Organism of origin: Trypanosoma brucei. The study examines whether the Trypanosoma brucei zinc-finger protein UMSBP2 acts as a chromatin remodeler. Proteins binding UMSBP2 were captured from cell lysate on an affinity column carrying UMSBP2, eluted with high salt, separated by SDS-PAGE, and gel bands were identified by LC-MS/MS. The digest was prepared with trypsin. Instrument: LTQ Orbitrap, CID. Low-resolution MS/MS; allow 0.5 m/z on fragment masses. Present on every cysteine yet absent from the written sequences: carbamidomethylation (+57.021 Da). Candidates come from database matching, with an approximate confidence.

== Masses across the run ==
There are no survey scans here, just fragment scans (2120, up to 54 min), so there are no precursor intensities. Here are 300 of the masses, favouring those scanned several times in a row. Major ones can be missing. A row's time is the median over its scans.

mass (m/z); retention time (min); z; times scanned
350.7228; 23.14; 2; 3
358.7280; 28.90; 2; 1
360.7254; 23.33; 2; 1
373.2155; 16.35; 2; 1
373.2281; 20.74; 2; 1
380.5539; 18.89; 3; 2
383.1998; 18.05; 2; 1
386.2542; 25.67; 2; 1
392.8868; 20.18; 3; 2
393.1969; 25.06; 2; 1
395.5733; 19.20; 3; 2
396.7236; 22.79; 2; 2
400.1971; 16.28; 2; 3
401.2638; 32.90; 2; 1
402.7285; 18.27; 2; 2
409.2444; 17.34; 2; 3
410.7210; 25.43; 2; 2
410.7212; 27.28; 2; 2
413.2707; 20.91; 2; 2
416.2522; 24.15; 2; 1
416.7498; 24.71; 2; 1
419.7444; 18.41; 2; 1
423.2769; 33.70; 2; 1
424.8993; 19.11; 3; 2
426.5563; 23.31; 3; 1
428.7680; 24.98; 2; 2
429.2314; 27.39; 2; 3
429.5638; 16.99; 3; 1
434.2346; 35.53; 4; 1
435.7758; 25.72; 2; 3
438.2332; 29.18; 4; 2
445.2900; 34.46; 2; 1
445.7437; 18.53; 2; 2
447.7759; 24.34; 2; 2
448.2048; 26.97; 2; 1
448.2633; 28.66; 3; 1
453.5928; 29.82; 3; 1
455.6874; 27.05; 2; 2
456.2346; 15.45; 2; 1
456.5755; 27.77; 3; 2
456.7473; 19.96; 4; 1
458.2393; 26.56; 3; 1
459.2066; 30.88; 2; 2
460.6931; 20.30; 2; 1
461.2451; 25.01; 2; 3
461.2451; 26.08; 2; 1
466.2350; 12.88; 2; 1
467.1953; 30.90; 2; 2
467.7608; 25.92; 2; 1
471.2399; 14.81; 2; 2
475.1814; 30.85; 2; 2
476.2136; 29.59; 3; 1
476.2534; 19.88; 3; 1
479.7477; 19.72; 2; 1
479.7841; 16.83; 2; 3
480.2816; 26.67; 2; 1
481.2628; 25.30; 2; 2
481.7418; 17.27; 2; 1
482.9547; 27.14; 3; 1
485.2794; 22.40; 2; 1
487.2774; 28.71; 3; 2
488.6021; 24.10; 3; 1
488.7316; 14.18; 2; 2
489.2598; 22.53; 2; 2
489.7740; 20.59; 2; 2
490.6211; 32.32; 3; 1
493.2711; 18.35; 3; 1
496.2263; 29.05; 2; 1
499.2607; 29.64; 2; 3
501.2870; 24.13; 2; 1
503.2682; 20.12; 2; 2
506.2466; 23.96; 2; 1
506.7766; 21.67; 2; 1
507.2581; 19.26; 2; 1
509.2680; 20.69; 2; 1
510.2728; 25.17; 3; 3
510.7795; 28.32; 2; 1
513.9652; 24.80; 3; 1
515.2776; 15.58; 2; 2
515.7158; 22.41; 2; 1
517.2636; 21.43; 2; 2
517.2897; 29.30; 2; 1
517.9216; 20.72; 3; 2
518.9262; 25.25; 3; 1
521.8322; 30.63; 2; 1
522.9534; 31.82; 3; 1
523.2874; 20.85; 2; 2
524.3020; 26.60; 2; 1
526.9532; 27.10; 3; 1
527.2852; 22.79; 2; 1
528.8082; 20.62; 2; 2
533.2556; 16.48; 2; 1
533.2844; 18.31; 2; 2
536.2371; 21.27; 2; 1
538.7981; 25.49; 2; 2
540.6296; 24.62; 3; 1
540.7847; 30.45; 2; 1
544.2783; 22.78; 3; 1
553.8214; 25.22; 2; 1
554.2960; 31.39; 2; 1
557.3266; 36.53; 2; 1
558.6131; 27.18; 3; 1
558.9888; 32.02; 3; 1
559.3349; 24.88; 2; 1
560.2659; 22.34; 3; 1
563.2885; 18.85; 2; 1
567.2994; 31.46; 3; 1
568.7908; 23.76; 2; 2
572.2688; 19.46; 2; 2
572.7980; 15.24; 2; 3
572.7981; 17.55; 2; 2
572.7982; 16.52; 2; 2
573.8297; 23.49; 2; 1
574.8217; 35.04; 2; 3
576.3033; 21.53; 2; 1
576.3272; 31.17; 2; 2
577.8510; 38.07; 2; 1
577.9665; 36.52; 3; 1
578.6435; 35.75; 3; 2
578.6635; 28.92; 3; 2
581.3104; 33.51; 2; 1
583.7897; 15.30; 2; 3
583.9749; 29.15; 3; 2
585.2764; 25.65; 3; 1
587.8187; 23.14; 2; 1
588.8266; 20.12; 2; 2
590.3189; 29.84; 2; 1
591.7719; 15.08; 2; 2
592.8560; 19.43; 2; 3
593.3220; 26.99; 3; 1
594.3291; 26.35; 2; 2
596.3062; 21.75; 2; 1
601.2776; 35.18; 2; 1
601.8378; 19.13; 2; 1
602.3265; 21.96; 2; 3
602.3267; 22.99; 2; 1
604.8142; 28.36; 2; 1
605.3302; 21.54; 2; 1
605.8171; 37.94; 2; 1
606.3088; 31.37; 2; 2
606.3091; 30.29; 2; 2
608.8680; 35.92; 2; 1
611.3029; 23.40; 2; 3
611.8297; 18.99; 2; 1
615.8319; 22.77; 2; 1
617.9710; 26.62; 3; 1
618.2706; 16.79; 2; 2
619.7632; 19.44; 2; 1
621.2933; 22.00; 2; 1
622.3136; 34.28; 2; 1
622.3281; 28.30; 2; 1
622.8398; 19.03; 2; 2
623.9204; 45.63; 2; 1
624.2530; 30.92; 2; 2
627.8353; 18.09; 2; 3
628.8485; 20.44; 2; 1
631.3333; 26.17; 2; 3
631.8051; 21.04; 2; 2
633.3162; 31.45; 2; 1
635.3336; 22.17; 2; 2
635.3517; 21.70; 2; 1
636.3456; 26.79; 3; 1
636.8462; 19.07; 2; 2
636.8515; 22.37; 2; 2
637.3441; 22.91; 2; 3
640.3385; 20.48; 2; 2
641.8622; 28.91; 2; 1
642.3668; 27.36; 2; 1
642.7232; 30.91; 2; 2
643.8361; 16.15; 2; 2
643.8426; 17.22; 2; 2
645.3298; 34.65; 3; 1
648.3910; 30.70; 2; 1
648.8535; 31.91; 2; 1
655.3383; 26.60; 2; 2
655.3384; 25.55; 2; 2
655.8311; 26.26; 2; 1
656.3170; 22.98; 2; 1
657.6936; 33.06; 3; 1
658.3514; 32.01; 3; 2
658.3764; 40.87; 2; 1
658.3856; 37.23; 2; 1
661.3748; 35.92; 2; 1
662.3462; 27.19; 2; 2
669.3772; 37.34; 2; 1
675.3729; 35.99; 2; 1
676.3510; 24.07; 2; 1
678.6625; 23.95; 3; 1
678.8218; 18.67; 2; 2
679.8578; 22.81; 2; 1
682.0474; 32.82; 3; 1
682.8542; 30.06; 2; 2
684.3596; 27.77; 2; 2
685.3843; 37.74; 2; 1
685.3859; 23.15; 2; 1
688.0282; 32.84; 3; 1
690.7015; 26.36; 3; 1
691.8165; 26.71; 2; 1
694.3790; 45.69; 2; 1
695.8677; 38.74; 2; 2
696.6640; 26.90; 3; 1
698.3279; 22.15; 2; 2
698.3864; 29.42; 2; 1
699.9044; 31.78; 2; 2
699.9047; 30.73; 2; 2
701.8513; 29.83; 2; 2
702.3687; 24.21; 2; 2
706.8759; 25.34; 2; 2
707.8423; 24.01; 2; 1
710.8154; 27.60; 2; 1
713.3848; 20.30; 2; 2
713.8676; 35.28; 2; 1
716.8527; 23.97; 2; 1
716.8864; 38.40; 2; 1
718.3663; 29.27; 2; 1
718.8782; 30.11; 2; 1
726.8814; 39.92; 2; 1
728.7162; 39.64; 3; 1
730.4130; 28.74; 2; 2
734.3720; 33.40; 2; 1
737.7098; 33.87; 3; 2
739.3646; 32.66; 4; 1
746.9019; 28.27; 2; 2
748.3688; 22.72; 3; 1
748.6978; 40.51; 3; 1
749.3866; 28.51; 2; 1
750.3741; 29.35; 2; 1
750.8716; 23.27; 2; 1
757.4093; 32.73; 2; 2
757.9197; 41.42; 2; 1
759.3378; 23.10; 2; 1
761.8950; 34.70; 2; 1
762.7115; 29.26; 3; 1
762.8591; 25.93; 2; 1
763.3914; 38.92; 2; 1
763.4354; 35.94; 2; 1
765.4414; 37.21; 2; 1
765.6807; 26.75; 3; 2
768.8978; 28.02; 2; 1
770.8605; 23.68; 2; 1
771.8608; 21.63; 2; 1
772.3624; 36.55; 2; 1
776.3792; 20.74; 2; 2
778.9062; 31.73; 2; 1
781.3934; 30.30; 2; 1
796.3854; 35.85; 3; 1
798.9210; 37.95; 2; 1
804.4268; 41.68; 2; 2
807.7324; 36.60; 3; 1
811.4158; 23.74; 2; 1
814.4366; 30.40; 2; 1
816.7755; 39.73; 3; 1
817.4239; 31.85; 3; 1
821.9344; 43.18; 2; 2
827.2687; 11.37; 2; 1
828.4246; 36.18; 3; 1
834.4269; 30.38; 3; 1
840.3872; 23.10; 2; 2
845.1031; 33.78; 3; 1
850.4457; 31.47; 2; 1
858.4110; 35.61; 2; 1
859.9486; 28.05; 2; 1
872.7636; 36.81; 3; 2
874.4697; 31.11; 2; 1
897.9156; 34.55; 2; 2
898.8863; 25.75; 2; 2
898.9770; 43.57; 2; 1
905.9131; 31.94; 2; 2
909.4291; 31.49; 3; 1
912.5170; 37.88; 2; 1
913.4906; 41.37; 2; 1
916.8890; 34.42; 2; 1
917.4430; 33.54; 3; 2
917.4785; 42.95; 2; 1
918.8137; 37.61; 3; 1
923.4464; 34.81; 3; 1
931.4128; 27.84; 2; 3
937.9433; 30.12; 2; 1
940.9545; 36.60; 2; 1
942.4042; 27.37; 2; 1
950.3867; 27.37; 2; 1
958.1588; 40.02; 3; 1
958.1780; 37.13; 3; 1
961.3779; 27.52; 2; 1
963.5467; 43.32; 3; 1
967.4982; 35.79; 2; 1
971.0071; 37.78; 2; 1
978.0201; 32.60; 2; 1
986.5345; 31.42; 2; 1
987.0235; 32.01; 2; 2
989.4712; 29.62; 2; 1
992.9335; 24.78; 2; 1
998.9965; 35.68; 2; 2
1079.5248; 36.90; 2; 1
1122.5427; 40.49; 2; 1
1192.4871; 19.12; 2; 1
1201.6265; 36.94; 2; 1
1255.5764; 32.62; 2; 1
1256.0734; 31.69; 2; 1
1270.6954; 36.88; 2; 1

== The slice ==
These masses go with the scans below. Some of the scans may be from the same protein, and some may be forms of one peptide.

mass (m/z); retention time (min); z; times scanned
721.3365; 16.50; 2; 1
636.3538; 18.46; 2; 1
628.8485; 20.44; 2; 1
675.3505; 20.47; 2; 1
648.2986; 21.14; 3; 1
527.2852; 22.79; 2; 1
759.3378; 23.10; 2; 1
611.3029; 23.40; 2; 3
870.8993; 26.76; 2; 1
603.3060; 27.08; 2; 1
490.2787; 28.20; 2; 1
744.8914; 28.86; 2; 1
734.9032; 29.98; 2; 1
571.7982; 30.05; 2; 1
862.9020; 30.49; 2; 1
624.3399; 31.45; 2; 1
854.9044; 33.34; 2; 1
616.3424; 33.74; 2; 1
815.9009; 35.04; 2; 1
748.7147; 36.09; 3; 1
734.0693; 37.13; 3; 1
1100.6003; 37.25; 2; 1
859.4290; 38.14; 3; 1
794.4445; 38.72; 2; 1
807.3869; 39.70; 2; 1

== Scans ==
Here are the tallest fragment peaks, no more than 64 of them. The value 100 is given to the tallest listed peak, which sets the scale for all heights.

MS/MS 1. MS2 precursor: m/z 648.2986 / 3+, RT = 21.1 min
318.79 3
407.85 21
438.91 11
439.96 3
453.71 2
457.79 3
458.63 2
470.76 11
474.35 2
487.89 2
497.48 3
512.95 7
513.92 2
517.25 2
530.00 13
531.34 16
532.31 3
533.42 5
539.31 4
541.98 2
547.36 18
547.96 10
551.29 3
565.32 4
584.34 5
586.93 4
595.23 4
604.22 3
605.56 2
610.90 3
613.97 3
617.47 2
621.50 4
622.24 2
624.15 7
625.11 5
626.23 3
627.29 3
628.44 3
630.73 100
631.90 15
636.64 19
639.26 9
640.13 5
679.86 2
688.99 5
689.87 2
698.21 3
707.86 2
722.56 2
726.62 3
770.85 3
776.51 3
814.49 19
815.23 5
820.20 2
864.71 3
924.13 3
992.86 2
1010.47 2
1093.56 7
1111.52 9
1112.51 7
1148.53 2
Rank 1: ESGEGEHSQSTPSVGGELR, 99%
Source protein: Uncharacterized protein (Tb11.02.1320, Q386D1)
Labelled peaks: 474.35 y4, 531.34 y5, 630.73 y6, 814.49 y8, 770.85 y15 2+, 565.32 b11 2+, 613.97 b12 2+, 1111.52 b11-H2O, 532.31 y5 isotope, 631.90 y6 isotope, 1112.51 b11-H2O isotope

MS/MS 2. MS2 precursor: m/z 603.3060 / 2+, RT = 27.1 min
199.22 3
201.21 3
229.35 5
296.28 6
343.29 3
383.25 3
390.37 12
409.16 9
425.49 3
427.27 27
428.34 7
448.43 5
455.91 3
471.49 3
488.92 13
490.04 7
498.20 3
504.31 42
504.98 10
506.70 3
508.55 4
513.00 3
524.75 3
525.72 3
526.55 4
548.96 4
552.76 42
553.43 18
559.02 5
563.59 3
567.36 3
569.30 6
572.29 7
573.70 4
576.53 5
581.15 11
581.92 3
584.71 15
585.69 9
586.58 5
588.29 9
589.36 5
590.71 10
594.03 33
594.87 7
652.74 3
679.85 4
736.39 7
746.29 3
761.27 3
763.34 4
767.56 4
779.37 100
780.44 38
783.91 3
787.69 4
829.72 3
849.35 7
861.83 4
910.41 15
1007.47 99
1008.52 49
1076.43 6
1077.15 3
Rank 1: TPPMPLGSSYR, 99%
Source protein: La protein (Tb10.70.5360, Q38C07)
Labelled peaks: 569.30 y5, 779.37 y7, 390.37 y7 2+, 910.41 y8, 1007.47 y9, 504.31 y9 2+, 552.76 y10 2+, 199.22 b2, 296.28 b3, 427.27 b4, 761.27 y7-H2O, 409.16 b4-H2O, 763.34 b8-H2O, 594.03 precursor-H2O 2+, 428.34 b4 isotope, 780.44 y7 isotope, 1008.52 y9 isotope

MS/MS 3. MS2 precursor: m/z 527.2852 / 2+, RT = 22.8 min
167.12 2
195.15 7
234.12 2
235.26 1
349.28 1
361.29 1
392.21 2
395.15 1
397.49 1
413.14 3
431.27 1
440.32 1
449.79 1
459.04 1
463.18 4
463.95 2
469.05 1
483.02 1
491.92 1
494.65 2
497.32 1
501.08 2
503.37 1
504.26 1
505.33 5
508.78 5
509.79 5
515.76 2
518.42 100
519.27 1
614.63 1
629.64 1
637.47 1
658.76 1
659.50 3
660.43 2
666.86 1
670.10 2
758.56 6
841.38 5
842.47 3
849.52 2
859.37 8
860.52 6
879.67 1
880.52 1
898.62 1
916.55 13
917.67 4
Rank 1: HGTVQAVWR, 99%
Source protein: La protein (Tb10.70.5360, Q38C07)
Labelled peaks: 659.50 y5, 758.56 y6, 859.37 y7, 916.55 y8, 195.15 b2, 841.38 y7-H2O, 505.33 b5-H2O, 518.42 precursor-H2O 2+, 917.67 y8 isotope

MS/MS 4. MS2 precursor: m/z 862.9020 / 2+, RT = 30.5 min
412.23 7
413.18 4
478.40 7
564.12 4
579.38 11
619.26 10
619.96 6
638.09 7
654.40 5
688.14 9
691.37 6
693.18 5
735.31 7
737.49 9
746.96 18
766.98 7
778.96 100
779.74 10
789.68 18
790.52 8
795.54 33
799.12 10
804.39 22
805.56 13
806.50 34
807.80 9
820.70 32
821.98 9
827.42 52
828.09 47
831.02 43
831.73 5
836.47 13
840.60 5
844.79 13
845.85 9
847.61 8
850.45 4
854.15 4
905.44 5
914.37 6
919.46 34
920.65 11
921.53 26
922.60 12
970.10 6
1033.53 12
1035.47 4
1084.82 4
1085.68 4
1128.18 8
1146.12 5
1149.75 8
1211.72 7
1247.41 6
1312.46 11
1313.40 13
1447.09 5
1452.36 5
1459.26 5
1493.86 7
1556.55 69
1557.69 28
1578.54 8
Rank 1: APPM[+15.9949]YDDVQLTAEMK, 99%
Source protein: La protein (Tb10.70.5360, Q38C07)
Labelled peaks: 478.40 y4, 579.38 y5, 820.70 y7, 919.46 y8, 1149.75 y10, 1312.46 y11, 1556.55 y13, 778.96 y13 2+, 827.42 y14 2+, 691.37 b6, 806.50 b7, 905.44 b8, 1033.53 b9, 1578.54 b14, 854.15 precursor-H2O 2+, 920.65 y8 isotope, 1557.69 y13 isotope

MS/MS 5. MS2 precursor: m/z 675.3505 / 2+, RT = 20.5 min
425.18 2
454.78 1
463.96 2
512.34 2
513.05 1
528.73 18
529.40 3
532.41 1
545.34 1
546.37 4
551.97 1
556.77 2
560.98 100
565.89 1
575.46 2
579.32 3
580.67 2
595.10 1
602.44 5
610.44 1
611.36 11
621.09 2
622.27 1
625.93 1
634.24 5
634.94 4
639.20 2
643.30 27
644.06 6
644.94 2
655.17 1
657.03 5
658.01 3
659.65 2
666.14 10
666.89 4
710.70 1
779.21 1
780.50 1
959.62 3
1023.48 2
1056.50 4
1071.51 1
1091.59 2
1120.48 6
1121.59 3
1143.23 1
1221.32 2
Rank 1: KTPPM[+15.9949]PLGSSYR, 85%
Source protein: La protein (Tb10.70.5360, Q38C07)
Labelled peaks: 512.34 y4, 463.96 y8 2+, 1120.48 y10, 560.98 y10 2+, 611.36 y11 2+, 602.44 y11-H2O 2+, 666.14 precursor-H2O 2+, 1121.59 y10 isotope

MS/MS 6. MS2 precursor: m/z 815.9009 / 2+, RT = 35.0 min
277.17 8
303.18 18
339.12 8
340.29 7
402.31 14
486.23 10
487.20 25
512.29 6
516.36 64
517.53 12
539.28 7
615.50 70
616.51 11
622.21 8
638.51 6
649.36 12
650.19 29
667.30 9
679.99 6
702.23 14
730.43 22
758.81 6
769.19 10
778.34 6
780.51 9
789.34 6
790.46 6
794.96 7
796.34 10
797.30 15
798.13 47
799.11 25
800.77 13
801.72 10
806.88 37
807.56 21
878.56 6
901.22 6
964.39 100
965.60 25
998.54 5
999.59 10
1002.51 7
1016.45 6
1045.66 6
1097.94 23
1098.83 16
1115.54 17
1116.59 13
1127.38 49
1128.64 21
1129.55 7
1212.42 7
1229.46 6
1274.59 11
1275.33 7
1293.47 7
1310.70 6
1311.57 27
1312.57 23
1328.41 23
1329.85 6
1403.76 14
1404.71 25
Rank 1: QVEFYFSDVNVQR, 99%
Source protein: La protein (Tb10.70.5360, Q38C07)
Labelled peaks: 303.18 y2, 402.31 y3, 516.36 y4, 615.50 y5, 730.43 y6, 964.39 y8, 1127.38 y9, 1274.59 y10, 1403.76 y11, 667.30 b5, 1016.45 b8, 1115.54 b9, 1229.46 b10, 339.12 b3-H2O, 486.23 b4-H2O, 487.20 b4-NH3, 649.36 b5-H2O, 650.19 b5-NH3, 796.34 b6-H2O, 797.30 b6-NH3, 998.54 b8-H2O, 1212.42 b10-NH3, 1310.70 b11-H2O, 1311.57 b11-NH3, 806.88 precursor-H2O 2+, 517.53 y4 isotope, 616.51 y5 isotope, 1116.59 b9 isotope, 1312.57 b11-NH3 isotope

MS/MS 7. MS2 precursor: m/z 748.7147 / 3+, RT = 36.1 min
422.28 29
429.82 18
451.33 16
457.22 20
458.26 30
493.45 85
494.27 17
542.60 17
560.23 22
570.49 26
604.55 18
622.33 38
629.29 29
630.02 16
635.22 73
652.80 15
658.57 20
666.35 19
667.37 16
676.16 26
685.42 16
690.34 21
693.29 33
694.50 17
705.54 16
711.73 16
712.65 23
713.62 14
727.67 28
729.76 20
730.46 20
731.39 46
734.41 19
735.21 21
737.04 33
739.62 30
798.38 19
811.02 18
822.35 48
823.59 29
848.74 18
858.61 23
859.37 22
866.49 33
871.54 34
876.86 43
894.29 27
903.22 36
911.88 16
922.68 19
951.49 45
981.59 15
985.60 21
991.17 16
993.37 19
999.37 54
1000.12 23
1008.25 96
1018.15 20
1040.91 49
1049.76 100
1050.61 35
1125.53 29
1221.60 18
Rank 1: TKPSVFVVFNSSEEAEAFQK, 99%
Source protein: La protein (Tb10.70.5360, Q38C07)
Labelled peaks: 422.28 y3, 493.45 y4, 622.33 y5, 693.29 y6, 822.35 y7, 951.49 y8, 1125.53 y10, 866.49 y15 2+, 1008.25 y18 2+, 858.61 b8, 429.82 b8 2+, 876.86 b16 2+, 911.88 b17 2+, 985.60 b18 2+, 1049.76 b19 2+, 1221.60 y11-H2O, 494.27 y4 isotope

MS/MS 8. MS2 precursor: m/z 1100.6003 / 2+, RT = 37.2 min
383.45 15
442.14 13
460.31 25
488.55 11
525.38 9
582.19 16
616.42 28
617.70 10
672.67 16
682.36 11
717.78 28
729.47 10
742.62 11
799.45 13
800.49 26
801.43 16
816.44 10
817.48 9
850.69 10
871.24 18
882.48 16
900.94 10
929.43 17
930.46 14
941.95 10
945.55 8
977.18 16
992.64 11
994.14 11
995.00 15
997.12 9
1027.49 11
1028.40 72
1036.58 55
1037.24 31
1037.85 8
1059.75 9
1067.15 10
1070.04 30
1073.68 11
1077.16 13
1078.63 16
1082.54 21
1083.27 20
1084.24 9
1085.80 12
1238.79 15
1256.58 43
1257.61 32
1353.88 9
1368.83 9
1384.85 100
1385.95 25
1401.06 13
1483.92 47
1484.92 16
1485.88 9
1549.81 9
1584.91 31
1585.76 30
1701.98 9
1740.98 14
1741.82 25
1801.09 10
Rank 1: VNSVTTDVKEVVEAIRPSEK, 99%
Source protein: La protein (Tb10.70.5360, Q38C07)
Labelled peaks: 460.31 y4, 616.42 y5, 729.47 y6, 800.49 y7, 929.43 y8, 1256.58 y11, 1384.85 y12, 1483.92 y13, 742.62 y13 2+, 850.69 y15 2+, 1801.09 y16, 994.14 y18 2+, 816.44 b8, 1073.68 b10, 1584.91 b15, 1740.98 b16, 871.24 b16 2+, 799.45 b8-NH3, 801.43 y7 isotope, 1257.61 y11 isotope, 1385.95 y12 isotope, 1484.92 y13 isotope, 1585.76 b15 isotope

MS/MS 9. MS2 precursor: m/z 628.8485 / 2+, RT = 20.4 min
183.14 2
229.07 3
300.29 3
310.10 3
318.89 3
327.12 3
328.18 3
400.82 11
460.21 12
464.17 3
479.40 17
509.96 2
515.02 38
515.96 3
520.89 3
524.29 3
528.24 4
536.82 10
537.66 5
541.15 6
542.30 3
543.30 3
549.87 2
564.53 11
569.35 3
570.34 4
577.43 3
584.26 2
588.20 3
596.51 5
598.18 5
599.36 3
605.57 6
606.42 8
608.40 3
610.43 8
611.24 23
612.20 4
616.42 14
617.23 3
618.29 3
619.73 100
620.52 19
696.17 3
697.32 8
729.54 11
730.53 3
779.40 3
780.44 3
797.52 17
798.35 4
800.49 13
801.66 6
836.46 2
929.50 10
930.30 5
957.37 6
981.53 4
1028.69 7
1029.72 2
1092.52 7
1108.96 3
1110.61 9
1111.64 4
Against scan 8, this peptide measures about 943.50 Da lighter. Recurring here: that scan's y4, y5, y6, y7 and y8. Moved by the same mass: that scan's b16 to 797.52 (b7 here).
Rank 1: EVVEAIRPSEK, 99%
Source protein: La protein (Tb10.70.5360, Q38C07)
Labelled peaks: 460.21 y4, 616.42 y5, 729.54 y6, 800.49 y7, 400.82 y7 2+, 929.50 y8, 1028.69 y9, 515.02 y9 2+, 564.53 y10 2+, 229.07 b2, 528.24 b5, 797.52 b7, 981.53 b9, 1110.61 b10, 779.40 b7-H2O, 1092.52 b10-H2O, 300.29 a3, 619.73 precursor-H2O 2+, 617.23 y5 isotope, 730.53 y6 isotope, 798.35 b7 isotope, 801.66 y7 isotope, 930.30 y8 isotope, 1029.72 y9 isotope, 1111.64 b10 isotope

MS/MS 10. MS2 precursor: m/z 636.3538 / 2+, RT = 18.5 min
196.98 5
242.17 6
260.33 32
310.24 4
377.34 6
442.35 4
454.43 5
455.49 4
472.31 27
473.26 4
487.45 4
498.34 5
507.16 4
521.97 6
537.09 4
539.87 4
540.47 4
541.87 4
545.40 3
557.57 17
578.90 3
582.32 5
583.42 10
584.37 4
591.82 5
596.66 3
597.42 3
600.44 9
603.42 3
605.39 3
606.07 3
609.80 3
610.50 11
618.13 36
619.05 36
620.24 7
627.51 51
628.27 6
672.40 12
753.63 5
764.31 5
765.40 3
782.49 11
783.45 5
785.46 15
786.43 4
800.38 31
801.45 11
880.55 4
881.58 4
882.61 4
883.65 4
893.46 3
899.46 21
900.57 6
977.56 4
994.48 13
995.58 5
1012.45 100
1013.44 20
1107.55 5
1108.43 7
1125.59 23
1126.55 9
Rank 1: GTTLNGKQPDIK, 99%
Source protein: La protein (Tb10.70.5360, Q38C07)
Labelled peaks: 472.31 y4, 600.44 y5, 785.46 y7, 899.46 y8, 557.57 y10 2+, 487.45 b5, 672.40 b7, 800.38 b8, 1125.59 b11, 582.32 y5-H2O, 583.42 y5-NH3, 782.49 b8-H2O, 880.55 b9-NH3, 1107.55 b11-H2O, 260.33 y2 or b3, 994.48 b10-H2O or y9-H2O, 1012.45 y9 or b10, 627.51 precursor-H2O 2+, 473.26 y4 isotope, 584.37 y5-NH3 isotope, 786.43 y7 isotope, 801.45 b8 isotope, 900.57 y8 isotope, 1126.55 b11 isotope

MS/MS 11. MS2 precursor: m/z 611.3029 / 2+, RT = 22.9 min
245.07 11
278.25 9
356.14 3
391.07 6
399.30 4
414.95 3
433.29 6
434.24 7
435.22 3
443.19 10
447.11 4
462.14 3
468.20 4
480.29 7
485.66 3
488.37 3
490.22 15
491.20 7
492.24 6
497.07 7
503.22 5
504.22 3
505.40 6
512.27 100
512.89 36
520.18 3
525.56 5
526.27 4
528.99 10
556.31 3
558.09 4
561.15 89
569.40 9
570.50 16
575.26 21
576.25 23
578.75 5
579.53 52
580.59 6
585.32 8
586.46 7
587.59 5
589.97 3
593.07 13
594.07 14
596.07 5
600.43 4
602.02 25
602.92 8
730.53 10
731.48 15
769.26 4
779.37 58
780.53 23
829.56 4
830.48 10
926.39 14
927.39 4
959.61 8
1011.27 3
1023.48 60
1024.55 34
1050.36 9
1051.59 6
Compared with scan 2, the neutral mass is about 15.99 Da heavier. Shared peaks include that scan's y5 and y7. Shifted by that mass, divided by the ion's charge: scan 2's b4 to 443.19, y8 to 926.39, y9 to 1023.48, y10 2+ to 561.15.
Rank 1: TPPM[+15.9949]PLGSSYR, 99%
Source protein: La protein (Tb10.70.5360, Q38C07)
Labelled peaks: 512.27 y4, 569.40 y5, 779.37 y7, 926.39 y8, 1023.48 y9, 561.15 y10 2+, 443.19 b4, 278.25 b3-H2O, 780.53 y7 isotope, 927.39 y8 isotope, 1024.55 y9 isotope

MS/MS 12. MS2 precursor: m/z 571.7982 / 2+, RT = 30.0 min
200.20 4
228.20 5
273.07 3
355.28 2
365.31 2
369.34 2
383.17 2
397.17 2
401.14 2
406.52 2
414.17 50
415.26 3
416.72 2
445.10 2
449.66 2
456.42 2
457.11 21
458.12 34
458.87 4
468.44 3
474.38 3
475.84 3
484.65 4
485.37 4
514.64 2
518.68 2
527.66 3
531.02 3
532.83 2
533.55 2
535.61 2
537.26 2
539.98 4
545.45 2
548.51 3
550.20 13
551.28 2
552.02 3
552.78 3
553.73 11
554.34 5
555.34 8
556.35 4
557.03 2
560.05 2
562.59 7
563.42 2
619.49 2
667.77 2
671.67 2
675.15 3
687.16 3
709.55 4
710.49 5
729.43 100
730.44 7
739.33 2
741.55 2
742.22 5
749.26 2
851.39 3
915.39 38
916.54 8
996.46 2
Rank 1: NLWPVEEQK, 99%
Source protein: La protein (Tb10.70.5360, Q38C07)
Labelled peaks: 729.43 y6, 915.39 y7, 458.12 y7 2+, 228.20 b2, 414.17 b3, 996.46 b8, 851.39 b7-NH3, 200.20 a2, 415.26 b3 isotope, 730.44 y6 isotope, 916.54 y7 isotope

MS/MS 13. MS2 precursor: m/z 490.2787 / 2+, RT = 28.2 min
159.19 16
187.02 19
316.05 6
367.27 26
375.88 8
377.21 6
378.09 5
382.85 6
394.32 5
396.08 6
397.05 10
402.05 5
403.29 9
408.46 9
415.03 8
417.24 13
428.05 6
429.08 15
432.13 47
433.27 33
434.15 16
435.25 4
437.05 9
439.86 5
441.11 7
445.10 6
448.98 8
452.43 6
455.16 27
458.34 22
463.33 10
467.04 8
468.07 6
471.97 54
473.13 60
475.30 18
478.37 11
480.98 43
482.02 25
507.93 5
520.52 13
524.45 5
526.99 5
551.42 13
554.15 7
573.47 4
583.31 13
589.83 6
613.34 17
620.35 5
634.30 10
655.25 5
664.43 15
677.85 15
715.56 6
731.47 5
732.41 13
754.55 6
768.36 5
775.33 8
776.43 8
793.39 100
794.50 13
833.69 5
Rank 1: SVEIAIYGK, 99%
Source protein: Uncharacterized protein (Tb11.02.1320, Q386D1)
Labelled peaks: 367.27 y3, 551.42 y5, 664.43 y6, 793.39 y7, 187.02 b2, 316.05 b3, 429.08 b4, 613.34 b6, 463.33 y4-NH3, 775.33 y7-H2O, 159.19 a2, 480.98 precursor-H2O 2+, 794.50 y7 isotope

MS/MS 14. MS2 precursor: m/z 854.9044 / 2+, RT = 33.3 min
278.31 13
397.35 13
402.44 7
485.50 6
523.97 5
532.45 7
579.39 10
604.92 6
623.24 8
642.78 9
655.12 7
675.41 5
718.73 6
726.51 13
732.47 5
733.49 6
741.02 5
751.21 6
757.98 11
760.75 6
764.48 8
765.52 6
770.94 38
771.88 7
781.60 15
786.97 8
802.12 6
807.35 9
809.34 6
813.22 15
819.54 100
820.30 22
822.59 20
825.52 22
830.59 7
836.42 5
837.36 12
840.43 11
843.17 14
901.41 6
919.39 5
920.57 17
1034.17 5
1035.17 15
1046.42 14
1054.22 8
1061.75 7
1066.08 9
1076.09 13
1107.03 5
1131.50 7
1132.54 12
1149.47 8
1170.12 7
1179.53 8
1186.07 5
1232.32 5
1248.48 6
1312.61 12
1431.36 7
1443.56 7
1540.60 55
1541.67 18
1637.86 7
Compared with scan 4, the neutral mass is about 16.00 Da lighter. The peaks in common include that scan's y5, y8, y10 and y11. Shifted by that mass, divided by the ion's charge: scan 4's y13 to 1540.60, y13 2+ to 770.94, y14 2+ to 819.54.
Rank 1: APPMYDDVQLTAEMK, 99%
Source protein: La protein (Tb10.70.5360, Q38C07)
Labelled peaks: 278.31 y2, 579.39 y5, 919.39 y8, 1149.47 y10, 1312.61 y11, 1443.56 y12, 1540.60 y13, 770.94 y13 2+, 1637.86 y14, 819.54 y14 2+, 397.35 b4, 901.41 y8-H2O, 1131.50 y10-H2O, 1132.54 y10-NH3, 532.45 a5, 1541.67 y13 isotope

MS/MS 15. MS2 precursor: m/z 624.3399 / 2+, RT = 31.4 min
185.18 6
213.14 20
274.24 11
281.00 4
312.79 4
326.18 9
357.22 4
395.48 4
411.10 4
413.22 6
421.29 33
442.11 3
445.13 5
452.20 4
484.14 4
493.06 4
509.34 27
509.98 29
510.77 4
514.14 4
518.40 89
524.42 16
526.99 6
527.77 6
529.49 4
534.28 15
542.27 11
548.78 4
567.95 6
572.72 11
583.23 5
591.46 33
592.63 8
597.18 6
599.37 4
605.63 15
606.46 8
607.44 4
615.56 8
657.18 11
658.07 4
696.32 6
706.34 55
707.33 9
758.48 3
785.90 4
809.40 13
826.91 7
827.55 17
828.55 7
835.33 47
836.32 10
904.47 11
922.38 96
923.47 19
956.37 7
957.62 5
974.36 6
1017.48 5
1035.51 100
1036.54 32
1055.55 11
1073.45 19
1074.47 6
Rank 1: LVLSEDGLM[+15.9949]VR, 99%
Source protein: La protein (Tb10.70.5360, Q38C07)
Labelled peaks: 274.24 y2, 421.29 y3, 534.28 y4, 591.46 y5, 706.34 y6, 835.33 y7, 922.38 y8, 1035.51 y9, 518.40 y9 2+, 567.95 y10 2+, 213.14 b2, 326.18 b3, 413.22 b4, 542.27 b5, 657.18 b6, 827.55 b8, 974.36 b9, 1073.45 b10, 904.47 y8-H2O, 1017.48 y9-H2O, 509.34 y9-H2O 2+, 696.32 b7-H2O, 809.40 b8-H2O, 956.37 b9-H2O, 1055.55 b10-H2O, 185.18 a2, 592.63 y5 isotope, 658.07 b6 isotope, 707.33 y6 isotope, 828.55 b8 isotope, 836.32 y7 isotope, 923.47 y8 isotope, 1036.54 y9 isotope, 1074.47 b10 isotope

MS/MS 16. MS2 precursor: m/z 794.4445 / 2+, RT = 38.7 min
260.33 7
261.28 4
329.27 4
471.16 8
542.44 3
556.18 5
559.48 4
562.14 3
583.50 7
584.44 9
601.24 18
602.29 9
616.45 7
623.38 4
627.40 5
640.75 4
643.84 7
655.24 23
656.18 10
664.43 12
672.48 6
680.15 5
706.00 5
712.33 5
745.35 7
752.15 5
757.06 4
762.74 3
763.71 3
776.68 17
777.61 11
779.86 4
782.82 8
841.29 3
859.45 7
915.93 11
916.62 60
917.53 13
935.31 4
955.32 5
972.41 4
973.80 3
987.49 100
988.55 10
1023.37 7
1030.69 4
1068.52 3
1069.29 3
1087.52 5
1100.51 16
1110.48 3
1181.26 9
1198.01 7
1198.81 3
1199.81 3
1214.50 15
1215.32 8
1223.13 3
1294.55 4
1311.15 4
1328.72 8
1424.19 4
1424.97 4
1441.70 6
Rank 1: FLLNIAGNEDGAILK, 99%
Source protein: Uncharacterized protein (Tb11.02.1320, Q386D1)
Labelled peaks: 260.33 y2, 616.45 y6, 745.35 y7, 859.45 y8, 916.62 y9, 987.49 y10, 1100.51 y11, 1214.50 y12, 664.43 y13 2+, 601.24 b5, 672.48 b6, 972.41 b9, 1087.52 b10, 1328.72 b13, 1441.70 b14, 841.29 y8-H2O, 471.16 b4-NH3, 583.50 b5-H2O, 584.44 b5-NH3, 655.24 b6-NH3, 712.33 b7-NH3, 955.32 b9-NH3, 602.29 b5 isotope, 656.18 b6-NH3 isotope, 917.53 y9 isotope, 988.55 y10 isotope, 1215.32 y12 isotope

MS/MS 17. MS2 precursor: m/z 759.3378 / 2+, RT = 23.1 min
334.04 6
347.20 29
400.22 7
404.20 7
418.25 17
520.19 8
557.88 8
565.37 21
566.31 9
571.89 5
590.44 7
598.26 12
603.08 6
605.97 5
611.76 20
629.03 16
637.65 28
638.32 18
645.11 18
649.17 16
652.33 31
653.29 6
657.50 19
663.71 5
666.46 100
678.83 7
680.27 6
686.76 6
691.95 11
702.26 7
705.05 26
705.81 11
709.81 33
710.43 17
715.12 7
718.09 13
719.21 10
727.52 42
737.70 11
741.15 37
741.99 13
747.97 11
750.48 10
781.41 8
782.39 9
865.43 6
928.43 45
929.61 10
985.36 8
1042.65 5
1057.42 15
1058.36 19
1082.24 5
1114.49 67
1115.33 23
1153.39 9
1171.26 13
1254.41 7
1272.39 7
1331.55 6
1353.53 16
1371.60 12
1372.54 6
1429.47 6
Rank 1: VSGCGEM[+15.9949]ESFATVK, 99%
Source protein: La protein (Tb10.70.5360, Q38C07)
Labelled peaks: 347.20 y3, 418.25 y4, 565.37 y5, 652.33 y6, 781.41 y7, 928.43 y8, 1057.42 y9, 1114.49 y10, 557.88 y10 2+, 1331.55 y12, 666.46 y12 2+, 709.81 y13 2+, 404.20 b4, 1272.39 b12, 1371.60 b13, 400.22 y4-H2O, 520.19 y9-H2O 2+, 1082.24 b10-H2O, 1153.39 b11-H2O, 1254.41 b12-H2O, 1353.53 b13-H2O, 750.48 precursor-H2O 2+, 566.31 y5 isotope, 653.29 y6 isotope, 929.61 y8 isotope, 1115.33 y10 isotope, 1372.54 b13 isotope

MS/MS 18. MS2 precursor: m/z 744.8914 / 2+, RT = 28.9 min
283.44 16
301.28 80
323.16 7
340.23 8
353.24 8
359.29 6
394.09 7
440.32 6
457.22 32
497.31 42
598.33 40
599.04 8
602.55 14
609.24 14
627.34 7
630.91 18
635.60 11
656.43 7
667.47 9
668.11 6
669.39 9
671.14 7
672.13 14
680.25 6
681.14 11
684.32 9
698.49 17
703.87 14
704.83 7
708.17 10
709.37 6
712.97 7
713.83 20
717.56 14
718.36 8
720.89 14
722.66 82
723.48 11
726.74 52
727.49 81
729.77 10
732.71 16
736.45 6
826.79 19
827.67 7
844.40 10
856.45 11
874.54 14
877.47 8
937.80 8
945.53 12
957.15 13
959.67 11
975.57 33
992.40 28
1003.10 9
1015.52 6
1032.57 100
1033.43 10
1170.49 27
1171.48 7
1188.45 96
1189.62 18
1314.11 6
Rank 1: ADGNVSTVFTPVPGK, 99%
Source protein: Uncharacterized protein (Tb11.02.1320, Q386D1)
Labelled peaks: 301.28 y3, 497.31 y5, 598.33 y6, 844.40 y8, 945.53 y9, 1032.57 y10, 457.22 b5, 992.40 b10, 1188.45 b12, 1015.52 y10-NH3, 340.23 b4-H2O, 440.32 b5-NH3, 627.34 b7-H2O, 1170.49 b12-H2O, 1033.43 y10 isotope, 1189.62 b12 isotope

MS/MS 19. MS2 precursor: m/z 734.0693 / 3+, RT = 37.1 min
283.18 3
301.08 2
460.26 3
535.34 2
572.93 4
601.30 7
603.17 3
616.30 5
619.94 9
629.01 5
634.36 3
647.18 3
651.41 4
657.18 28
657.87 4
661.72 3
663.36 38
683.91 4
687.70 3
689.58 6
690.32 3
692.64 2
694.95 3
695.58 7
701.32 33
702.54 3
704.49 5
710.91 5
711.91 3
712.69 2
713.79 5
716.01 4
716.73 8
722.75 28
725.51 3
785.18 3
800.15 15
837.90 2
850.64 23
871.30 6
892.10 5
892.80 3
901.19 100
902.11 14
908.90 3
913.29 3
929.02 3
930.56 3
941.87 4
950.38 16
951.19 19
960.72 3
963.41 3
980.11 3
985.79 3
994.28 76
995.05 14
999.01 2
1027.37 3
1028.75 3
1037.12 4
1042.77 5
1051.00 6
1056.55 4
Same neutral mass as scan 8, in a different charge state and at about the same time. Shared peaks include scan 8's y4, y5, y15 2+ and y18 2+.
Rank 1: VNSVTTDVKEVVEAIRPSEK, 99%
Source protein: La protein (Tb10.70.5360, Q38C07)
Labelled peaks: 460.26 y4, 616.30 y5, 629.01 y11 2+, 800.15 y14 2+, 850.64 y15 2+, 901.19 y16 2+, 950.38 y17 2+, 994.28 y18 2+, 663.36 y18 3+, 301.08 b3, 619.94 y11-H2O 2+, 657.18 y18-H2O 3+, 283.18 b3-H2O, 701.32 b13 2+ or y19 3+

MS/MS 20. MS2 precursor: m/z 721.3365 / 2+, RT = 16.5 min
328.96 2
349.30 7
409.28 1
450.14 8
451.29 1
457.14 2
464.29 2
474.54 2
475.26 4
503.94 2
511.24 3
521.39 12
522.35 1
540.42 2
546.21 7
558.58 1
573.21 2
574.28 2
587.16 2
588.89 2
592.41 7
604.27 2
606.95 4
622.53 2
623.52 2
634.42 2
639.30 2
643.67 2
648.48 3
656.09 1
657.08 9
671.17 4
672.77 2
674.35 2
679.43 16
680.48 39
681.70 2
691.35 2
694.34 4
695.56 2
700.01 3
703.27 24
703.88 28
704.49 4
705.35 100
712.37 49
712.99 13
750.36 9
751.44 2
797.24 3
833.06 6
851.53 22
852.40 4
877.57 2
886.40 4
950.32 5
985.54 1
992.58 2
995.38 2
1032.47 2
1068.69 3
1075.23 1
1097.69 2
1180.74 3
Rank 1: QSEM[+15.9949]VTASAATSSR, 99%
Source protein: Uncharacterized protein (Tb11.02.1320, Q386D1)
Labelled peaks: 349.30 y3, 450.14 y4, 521.39 y5, 592.41 y6, 679.43 y7, 750.36 y8, 851.53 y9, 1097.69 y11, 1180.74 b12, 475.26 b4-NH3, 574.28 b5-NH3, 674.35 b6-H2O, 712.37 precursor-H2O 2+, 451.29 y4 isotope, 522.35 y5 isotope, 751.44 y8 isotope, 852.40 y9 isotope

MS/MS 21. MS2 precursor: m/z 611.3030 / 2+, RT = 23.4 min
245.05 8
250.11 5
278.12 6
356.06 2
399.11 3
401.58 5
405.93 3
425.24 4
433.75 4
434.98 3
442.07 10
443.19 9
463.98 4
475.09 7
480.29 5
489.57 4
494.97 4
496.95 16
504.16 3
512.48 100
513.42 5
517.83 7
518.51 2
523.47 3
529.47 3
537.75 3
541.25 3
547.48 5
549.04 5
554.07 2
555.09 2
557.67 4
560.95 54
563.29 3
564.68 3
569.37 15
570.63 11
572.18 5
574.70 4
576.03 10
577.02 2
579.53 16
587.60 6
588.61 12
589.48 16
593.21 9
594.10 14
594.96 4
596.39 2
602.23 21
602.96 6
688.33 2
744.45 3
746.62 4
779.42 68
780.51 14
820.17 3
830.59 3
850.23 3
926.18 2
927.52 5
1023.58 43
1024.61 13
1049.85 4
Same precursor as scan 11. Recurring here: that scan's y5, y7, y9 and y10 2+.
Rank 1: TPPM[+15.9949]PLGSSYR, 99%
Source protein: La protein (Tb10.70.5360, Q38C07)
Labelled peaks: 569.37 y5, 779.42 y7, 1023.58 y9, 560.95 y10 2+, 278.12 b3-H2O, 512.48 y4 or y9 2+, 602.23 precursor-H2O 2+, 780.51 y7 isotope, 1024.61 y9 isotope

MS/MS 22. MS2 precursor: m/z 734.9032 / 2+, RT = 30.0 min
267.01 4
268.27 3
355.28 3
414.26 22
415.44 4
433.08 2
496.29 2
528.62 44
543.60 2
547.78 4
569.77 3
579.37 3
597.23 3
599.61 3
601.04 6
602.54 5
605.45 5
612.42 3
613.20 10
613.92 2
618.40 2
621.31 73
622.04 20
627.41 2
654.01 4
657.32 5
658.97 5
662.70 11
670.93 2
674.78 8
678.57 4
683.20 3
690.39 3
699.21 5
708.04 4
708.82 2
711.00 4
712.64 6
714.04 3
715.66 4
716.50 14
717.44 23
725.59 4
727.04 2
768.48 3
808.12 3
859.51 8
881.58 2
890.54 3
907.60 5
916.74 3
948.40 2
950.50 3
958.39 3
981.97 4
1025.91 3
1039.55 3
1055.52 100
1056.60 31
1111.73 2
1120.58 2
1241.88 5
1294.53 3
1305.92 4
Compared with scan 12, the neutral mass is about 326.21 Da heavier. Recurring here: scan 12's b3. Moved by the same mass, divided by the ion's charge: that scan's y6 to 1055.52 (y9 here), y7 2+ to 621.31 (y10 2+ here).
Rank 1: NLWPVEEQKGIR, 75%
Source protein: La protein (Tb10.70.5360, Q38C07), if the peptide is right
Labelled peaks: 859.51 y7, 1055.52 y9, 528.62 y9 2+, 621.31 y10 2+, 414.26 b3, 415.44 b3 isotope, 1056.60 y9 isotope

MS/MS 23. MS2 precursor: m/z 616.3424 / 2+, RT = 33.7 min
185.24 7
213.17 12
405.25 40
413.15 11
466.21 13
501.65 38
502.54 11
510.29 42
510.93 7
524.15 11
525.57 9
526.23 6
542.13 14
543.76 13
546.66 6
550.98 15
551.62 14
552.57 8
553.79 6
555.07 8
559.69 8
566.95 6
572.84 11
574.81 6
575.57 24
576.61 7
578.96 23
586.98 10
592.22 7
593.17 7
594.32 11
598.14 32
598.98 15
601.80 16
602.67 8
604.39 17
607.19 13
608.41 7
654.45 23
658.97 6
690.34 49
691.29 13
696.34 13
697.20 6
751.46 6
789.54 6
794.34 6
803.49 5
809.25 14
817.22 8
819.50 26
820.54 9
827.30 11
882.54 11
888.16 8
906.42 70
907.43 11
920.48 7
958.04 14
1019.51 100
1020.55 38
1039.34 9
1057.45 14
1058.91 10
Relative to scan 15, this peptide measures about 15.99 Da lighter. Recurring here: that scan's b2, b4, b5 and b8. Shifted by that mass: scan 15's b10 to 1057.45, y3 to 405.25, y5 to 575.57, y6 to 690.34, y7 to 819.50.
Rank 1: LVLSEDGLMVR, 99%
Source protein: La protein (Tb10.70.5360, Q38C07)
Labelled peaks: 405.25 y3, 575.57 y5, 690.34 y6, 819.50 y7, 906.42 y8, 1019.51 y9, 510.29 y9 2+, 559.69 y10 2+, 213.17 b2, 413.15 b4, 542.13 b5, 827.30 b8, 1057.45 b10, 524.15 b5-H2O, 696.34 b7-H2O, 185.24 a2, 607.19 precursor-H2O 2+, 576.61 y5 isotope, 691.29 y6 isotope, 697.20 b7-H2O isotope, 820.54 y7 isotope, 907.43 y8 isotope, 1020.55 y9 isotope

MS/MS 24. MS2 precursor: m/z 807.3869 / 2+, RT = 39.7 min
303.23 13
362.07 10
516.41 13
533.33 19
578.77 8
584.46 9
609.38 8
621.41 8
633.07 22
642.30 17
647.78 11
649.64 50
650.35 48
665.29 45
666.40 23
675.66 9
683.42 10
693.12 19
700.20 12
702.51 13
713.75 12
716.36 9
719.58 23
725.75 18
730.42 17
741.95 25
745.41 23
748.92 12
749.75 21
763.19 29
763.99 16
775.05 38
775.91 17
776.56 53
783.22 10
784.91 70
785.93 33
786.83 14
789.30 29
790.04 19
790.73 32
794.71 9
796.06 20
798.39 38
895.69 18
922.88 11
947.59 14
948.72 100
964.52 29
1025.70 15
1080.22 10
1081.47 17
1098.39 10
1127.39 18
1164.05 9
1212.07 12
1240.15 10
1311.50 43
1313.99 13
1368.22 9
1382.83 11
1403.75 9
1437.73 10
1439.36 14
Against scan 6, the neutral mass is about 17.03 Da lighter. Shared peaks include that scan's y2, y4, y6, y8, y9 and y11. Moved by the same mass: scan 6's b5 to 650.35, b9 to 1098.39.
Rank 1: [-17.0265]-QVEFYFSDVNVQR, 99%
Source protein: La protein (Tb10.70.5360, Q38C07)
Labelled peaks: 303.23 y2, 516.41 y4, 730.42 y6, 964.52 y8, 1127.39 y9, 1403.75 y11, 702.51 y11 2+, 650.35 b5, 1098.39 b9, 1311.50 b11, 1081.47 b9-NH3, 798.39 precursor-H2O 2+

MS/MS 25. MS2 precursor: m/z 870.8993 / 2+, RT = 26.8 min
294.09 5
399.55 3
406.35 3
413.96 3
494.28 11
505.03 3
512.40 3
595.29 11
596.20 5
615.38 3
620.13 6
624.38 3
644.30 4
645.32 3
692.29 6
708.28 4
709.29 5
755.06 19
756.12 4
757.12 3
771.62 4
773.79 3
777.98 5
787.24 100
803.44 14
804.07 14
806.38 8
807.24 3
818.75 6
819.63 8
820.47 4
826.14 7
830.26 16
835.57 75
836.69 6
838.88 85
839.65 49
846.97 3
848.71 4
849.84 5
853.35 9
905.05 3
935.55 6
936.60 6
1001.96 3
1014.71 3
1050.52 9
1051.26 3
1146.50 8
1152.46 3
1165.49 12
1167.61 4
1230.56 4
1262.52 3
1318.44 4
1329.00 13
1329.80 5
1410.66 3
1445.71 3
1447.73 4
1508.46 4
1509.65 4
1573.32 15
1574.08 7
Compared with scan 4, the neutral mass is about 15.99 Da heavier. Recurring here: scan 4's b7. Moved by the same mass, divided by the ion's charge: scan 4's y4 to 494.28, y5 to 595.29, y8 to 935.55, y10 to 1165.49, y13 2+ to 787.24.
Rank 1: APPM[+15.9949]YDDVQLTAEM[+15.9949]K, 99%
Source protein: La protein (Tb10.70.5360, Q38C07)
Labelled peaks: 294.09 y2, 494.28 y4, 595.29 y5, 708.28 y6, 935.55 y8, 1050.52 y9, 1165.49 y10, 787.24 y13 2+, 835.57 y14 2+, 806.38 b7, 1146.50 b10, 1447.73 b13, 1230.56 b11-NH3, 596.20 y5 isotope, 807.24 b7 isotope

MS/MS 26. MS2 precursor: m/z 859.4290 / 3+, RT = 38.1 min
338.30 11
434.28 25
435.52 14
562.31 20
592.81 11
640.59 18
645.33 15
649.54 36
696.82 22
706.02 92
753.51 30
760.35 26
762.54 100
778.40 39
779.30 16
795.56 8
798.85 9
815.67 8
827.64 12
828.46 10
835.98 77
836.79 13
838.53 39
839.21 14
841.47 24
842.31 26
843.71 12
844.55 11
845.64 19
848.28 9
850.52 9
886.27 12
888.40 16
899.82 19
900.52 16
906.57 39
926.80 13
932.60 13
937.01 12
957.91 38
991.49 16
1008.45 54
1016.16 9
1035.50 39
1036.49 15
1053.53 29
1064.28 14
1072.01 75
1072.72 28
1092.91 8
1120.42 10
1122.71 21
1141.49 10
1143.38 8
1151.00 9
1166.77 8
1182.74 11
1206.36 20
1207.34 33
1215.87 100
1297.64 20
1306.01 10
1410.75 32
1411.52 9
Rank 1: YVFM[+15.9949]PDKESALLIFQDTQTGEK, 99%
Source protein: La protein (Tb10.70.5360, Q38C07)
Labelled peaks: 434.28 y4, 562.31 y5, 778.40 y7, 906.57 y8, 1053.53 y9, 1207.34 y21 2+, 592.81 b10 2+, 1297.64 b11, 649.54 b11 2+, 1410.75 b12, 706.02 b12 2+, 762.54 b13 2+, 835.98 b14 2+, 957.91 b16 2+, 1072.01 b18 2+, 1122.71 b19 2+, 1151.00 b20 2+, 1215.87 b21 2+, 645.33 y6-H2O, 760.35 y7-H2O, 888.40 y8-H2O, 1035.50 y9-H2O, 753.51 b13-H2O 2+, 640.59 y11 2+ or b11-H2O 2+, 696.82 y12 2+ or b12-H2O 2+, 1008.45 b8-H2O or b17 2+, 779.30 y7 isotope

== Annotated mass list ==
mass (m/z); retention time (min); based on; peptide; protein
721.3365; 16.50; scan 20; QSEM[+15.9949]VTASAATSSR; Uncharacterized protein (Q386D1)
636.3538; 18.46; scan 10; GTTLNGKQPDIK; La protein (Q38C07)
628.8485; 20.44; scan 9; EVVEAIRPSEK; La protein (Q38C07)
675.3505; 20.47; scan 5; KTPPM[+15.9949]PLGSSYR; La protein (Q38C07)
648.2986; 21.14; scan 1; ESGEGEHSQSTPSVGGELR; Uncharacterized protein (Q386D1)
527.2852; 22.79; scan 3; HGTVQAVWR; La protein (Q38C07)
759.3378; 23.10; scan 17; VSGCGEM[+15.9949]ESFATVK; La protein (Q38C07)
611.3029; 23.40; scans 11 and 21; TPPM[+15.9949]PLGSSYR; La protein (Q38C07)
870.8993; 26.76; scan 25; APPM[+15.9949]YDDVQLTAEM[+15.9949]K; La protein (Q38C07)
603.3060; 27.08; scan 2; TPPMPLGSSYR; La protein (Q38C07)
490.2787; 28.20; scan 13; SVEIAIYGK; Uncharacterized protein (Q386D1)
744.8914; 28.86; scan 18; ADGNVSTVFTPVPGK; Uncharacterized protein (Q386D1)
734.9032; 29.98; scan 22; NLWPVEEQKGIR (uncertain); La protein (Q38C07), if the peptide is right
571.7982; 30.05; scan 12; NLWPVEEQK; La protein (Q38C07)
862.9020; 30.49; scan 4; APPM[+15.9949]YDDVQLTAEMK; La protein (Q38C07)
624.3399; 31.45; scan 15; LVLSEDGLM[+15.9949]VR; La protein (Q38C07)
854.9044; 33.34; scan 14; APPMYDDVQLTAEMK; La protein (Q38C07)
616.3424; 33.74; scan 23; LVLSEDGLMVR; La protein (Q38C07)
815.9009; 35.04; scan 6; QVEFYFSDVNVQR; La protein (Q38C07)
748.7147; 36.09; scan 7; TKPSVFVVFNSSEEAEAFQK; La protein (Q38C07)
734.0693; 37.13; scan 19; VNSVTTDVKEVVEAIRPSEK; La protein (Q38C07)
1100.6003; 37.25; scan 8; VNSVTTDVKEVVEAIRPSEK; La protein (Q38C07)
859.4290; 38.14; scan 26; YVFM[+15.9949]PDKESALLIFQDTQTGEK; La protein (Q38C07)
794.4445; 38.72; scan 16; FLLNIAGNEDGAILK; Uncharacterized protein (Q386D1)
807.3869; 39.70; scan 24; [-17.0265]-QVEFYFSDVNVQR; La protein (Q38C07)

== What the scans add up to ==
- Scans 1, 13, 16, 18 and 20: 5 peptides of Uncharacterized protein (Tb11.02.1320, Q386D1). These scans cover residues 121-144, 215-229, 239-257 and 263-276 of its 354 residues.
- Scans 2, 3, 4, 5, 6, 7, 8, 9, 10, 11, 12, 14, 15, 17, 19, 21, 23, 24, 25 and 26: 13 peptides of La protein (Tb10.70.5360, Q38C07). These scans cover residues 14-26, 53-83, 120-128, 143-177, 208-242, 246-267 and 276-287 of its 335 residues. Scan 22 may belong here too.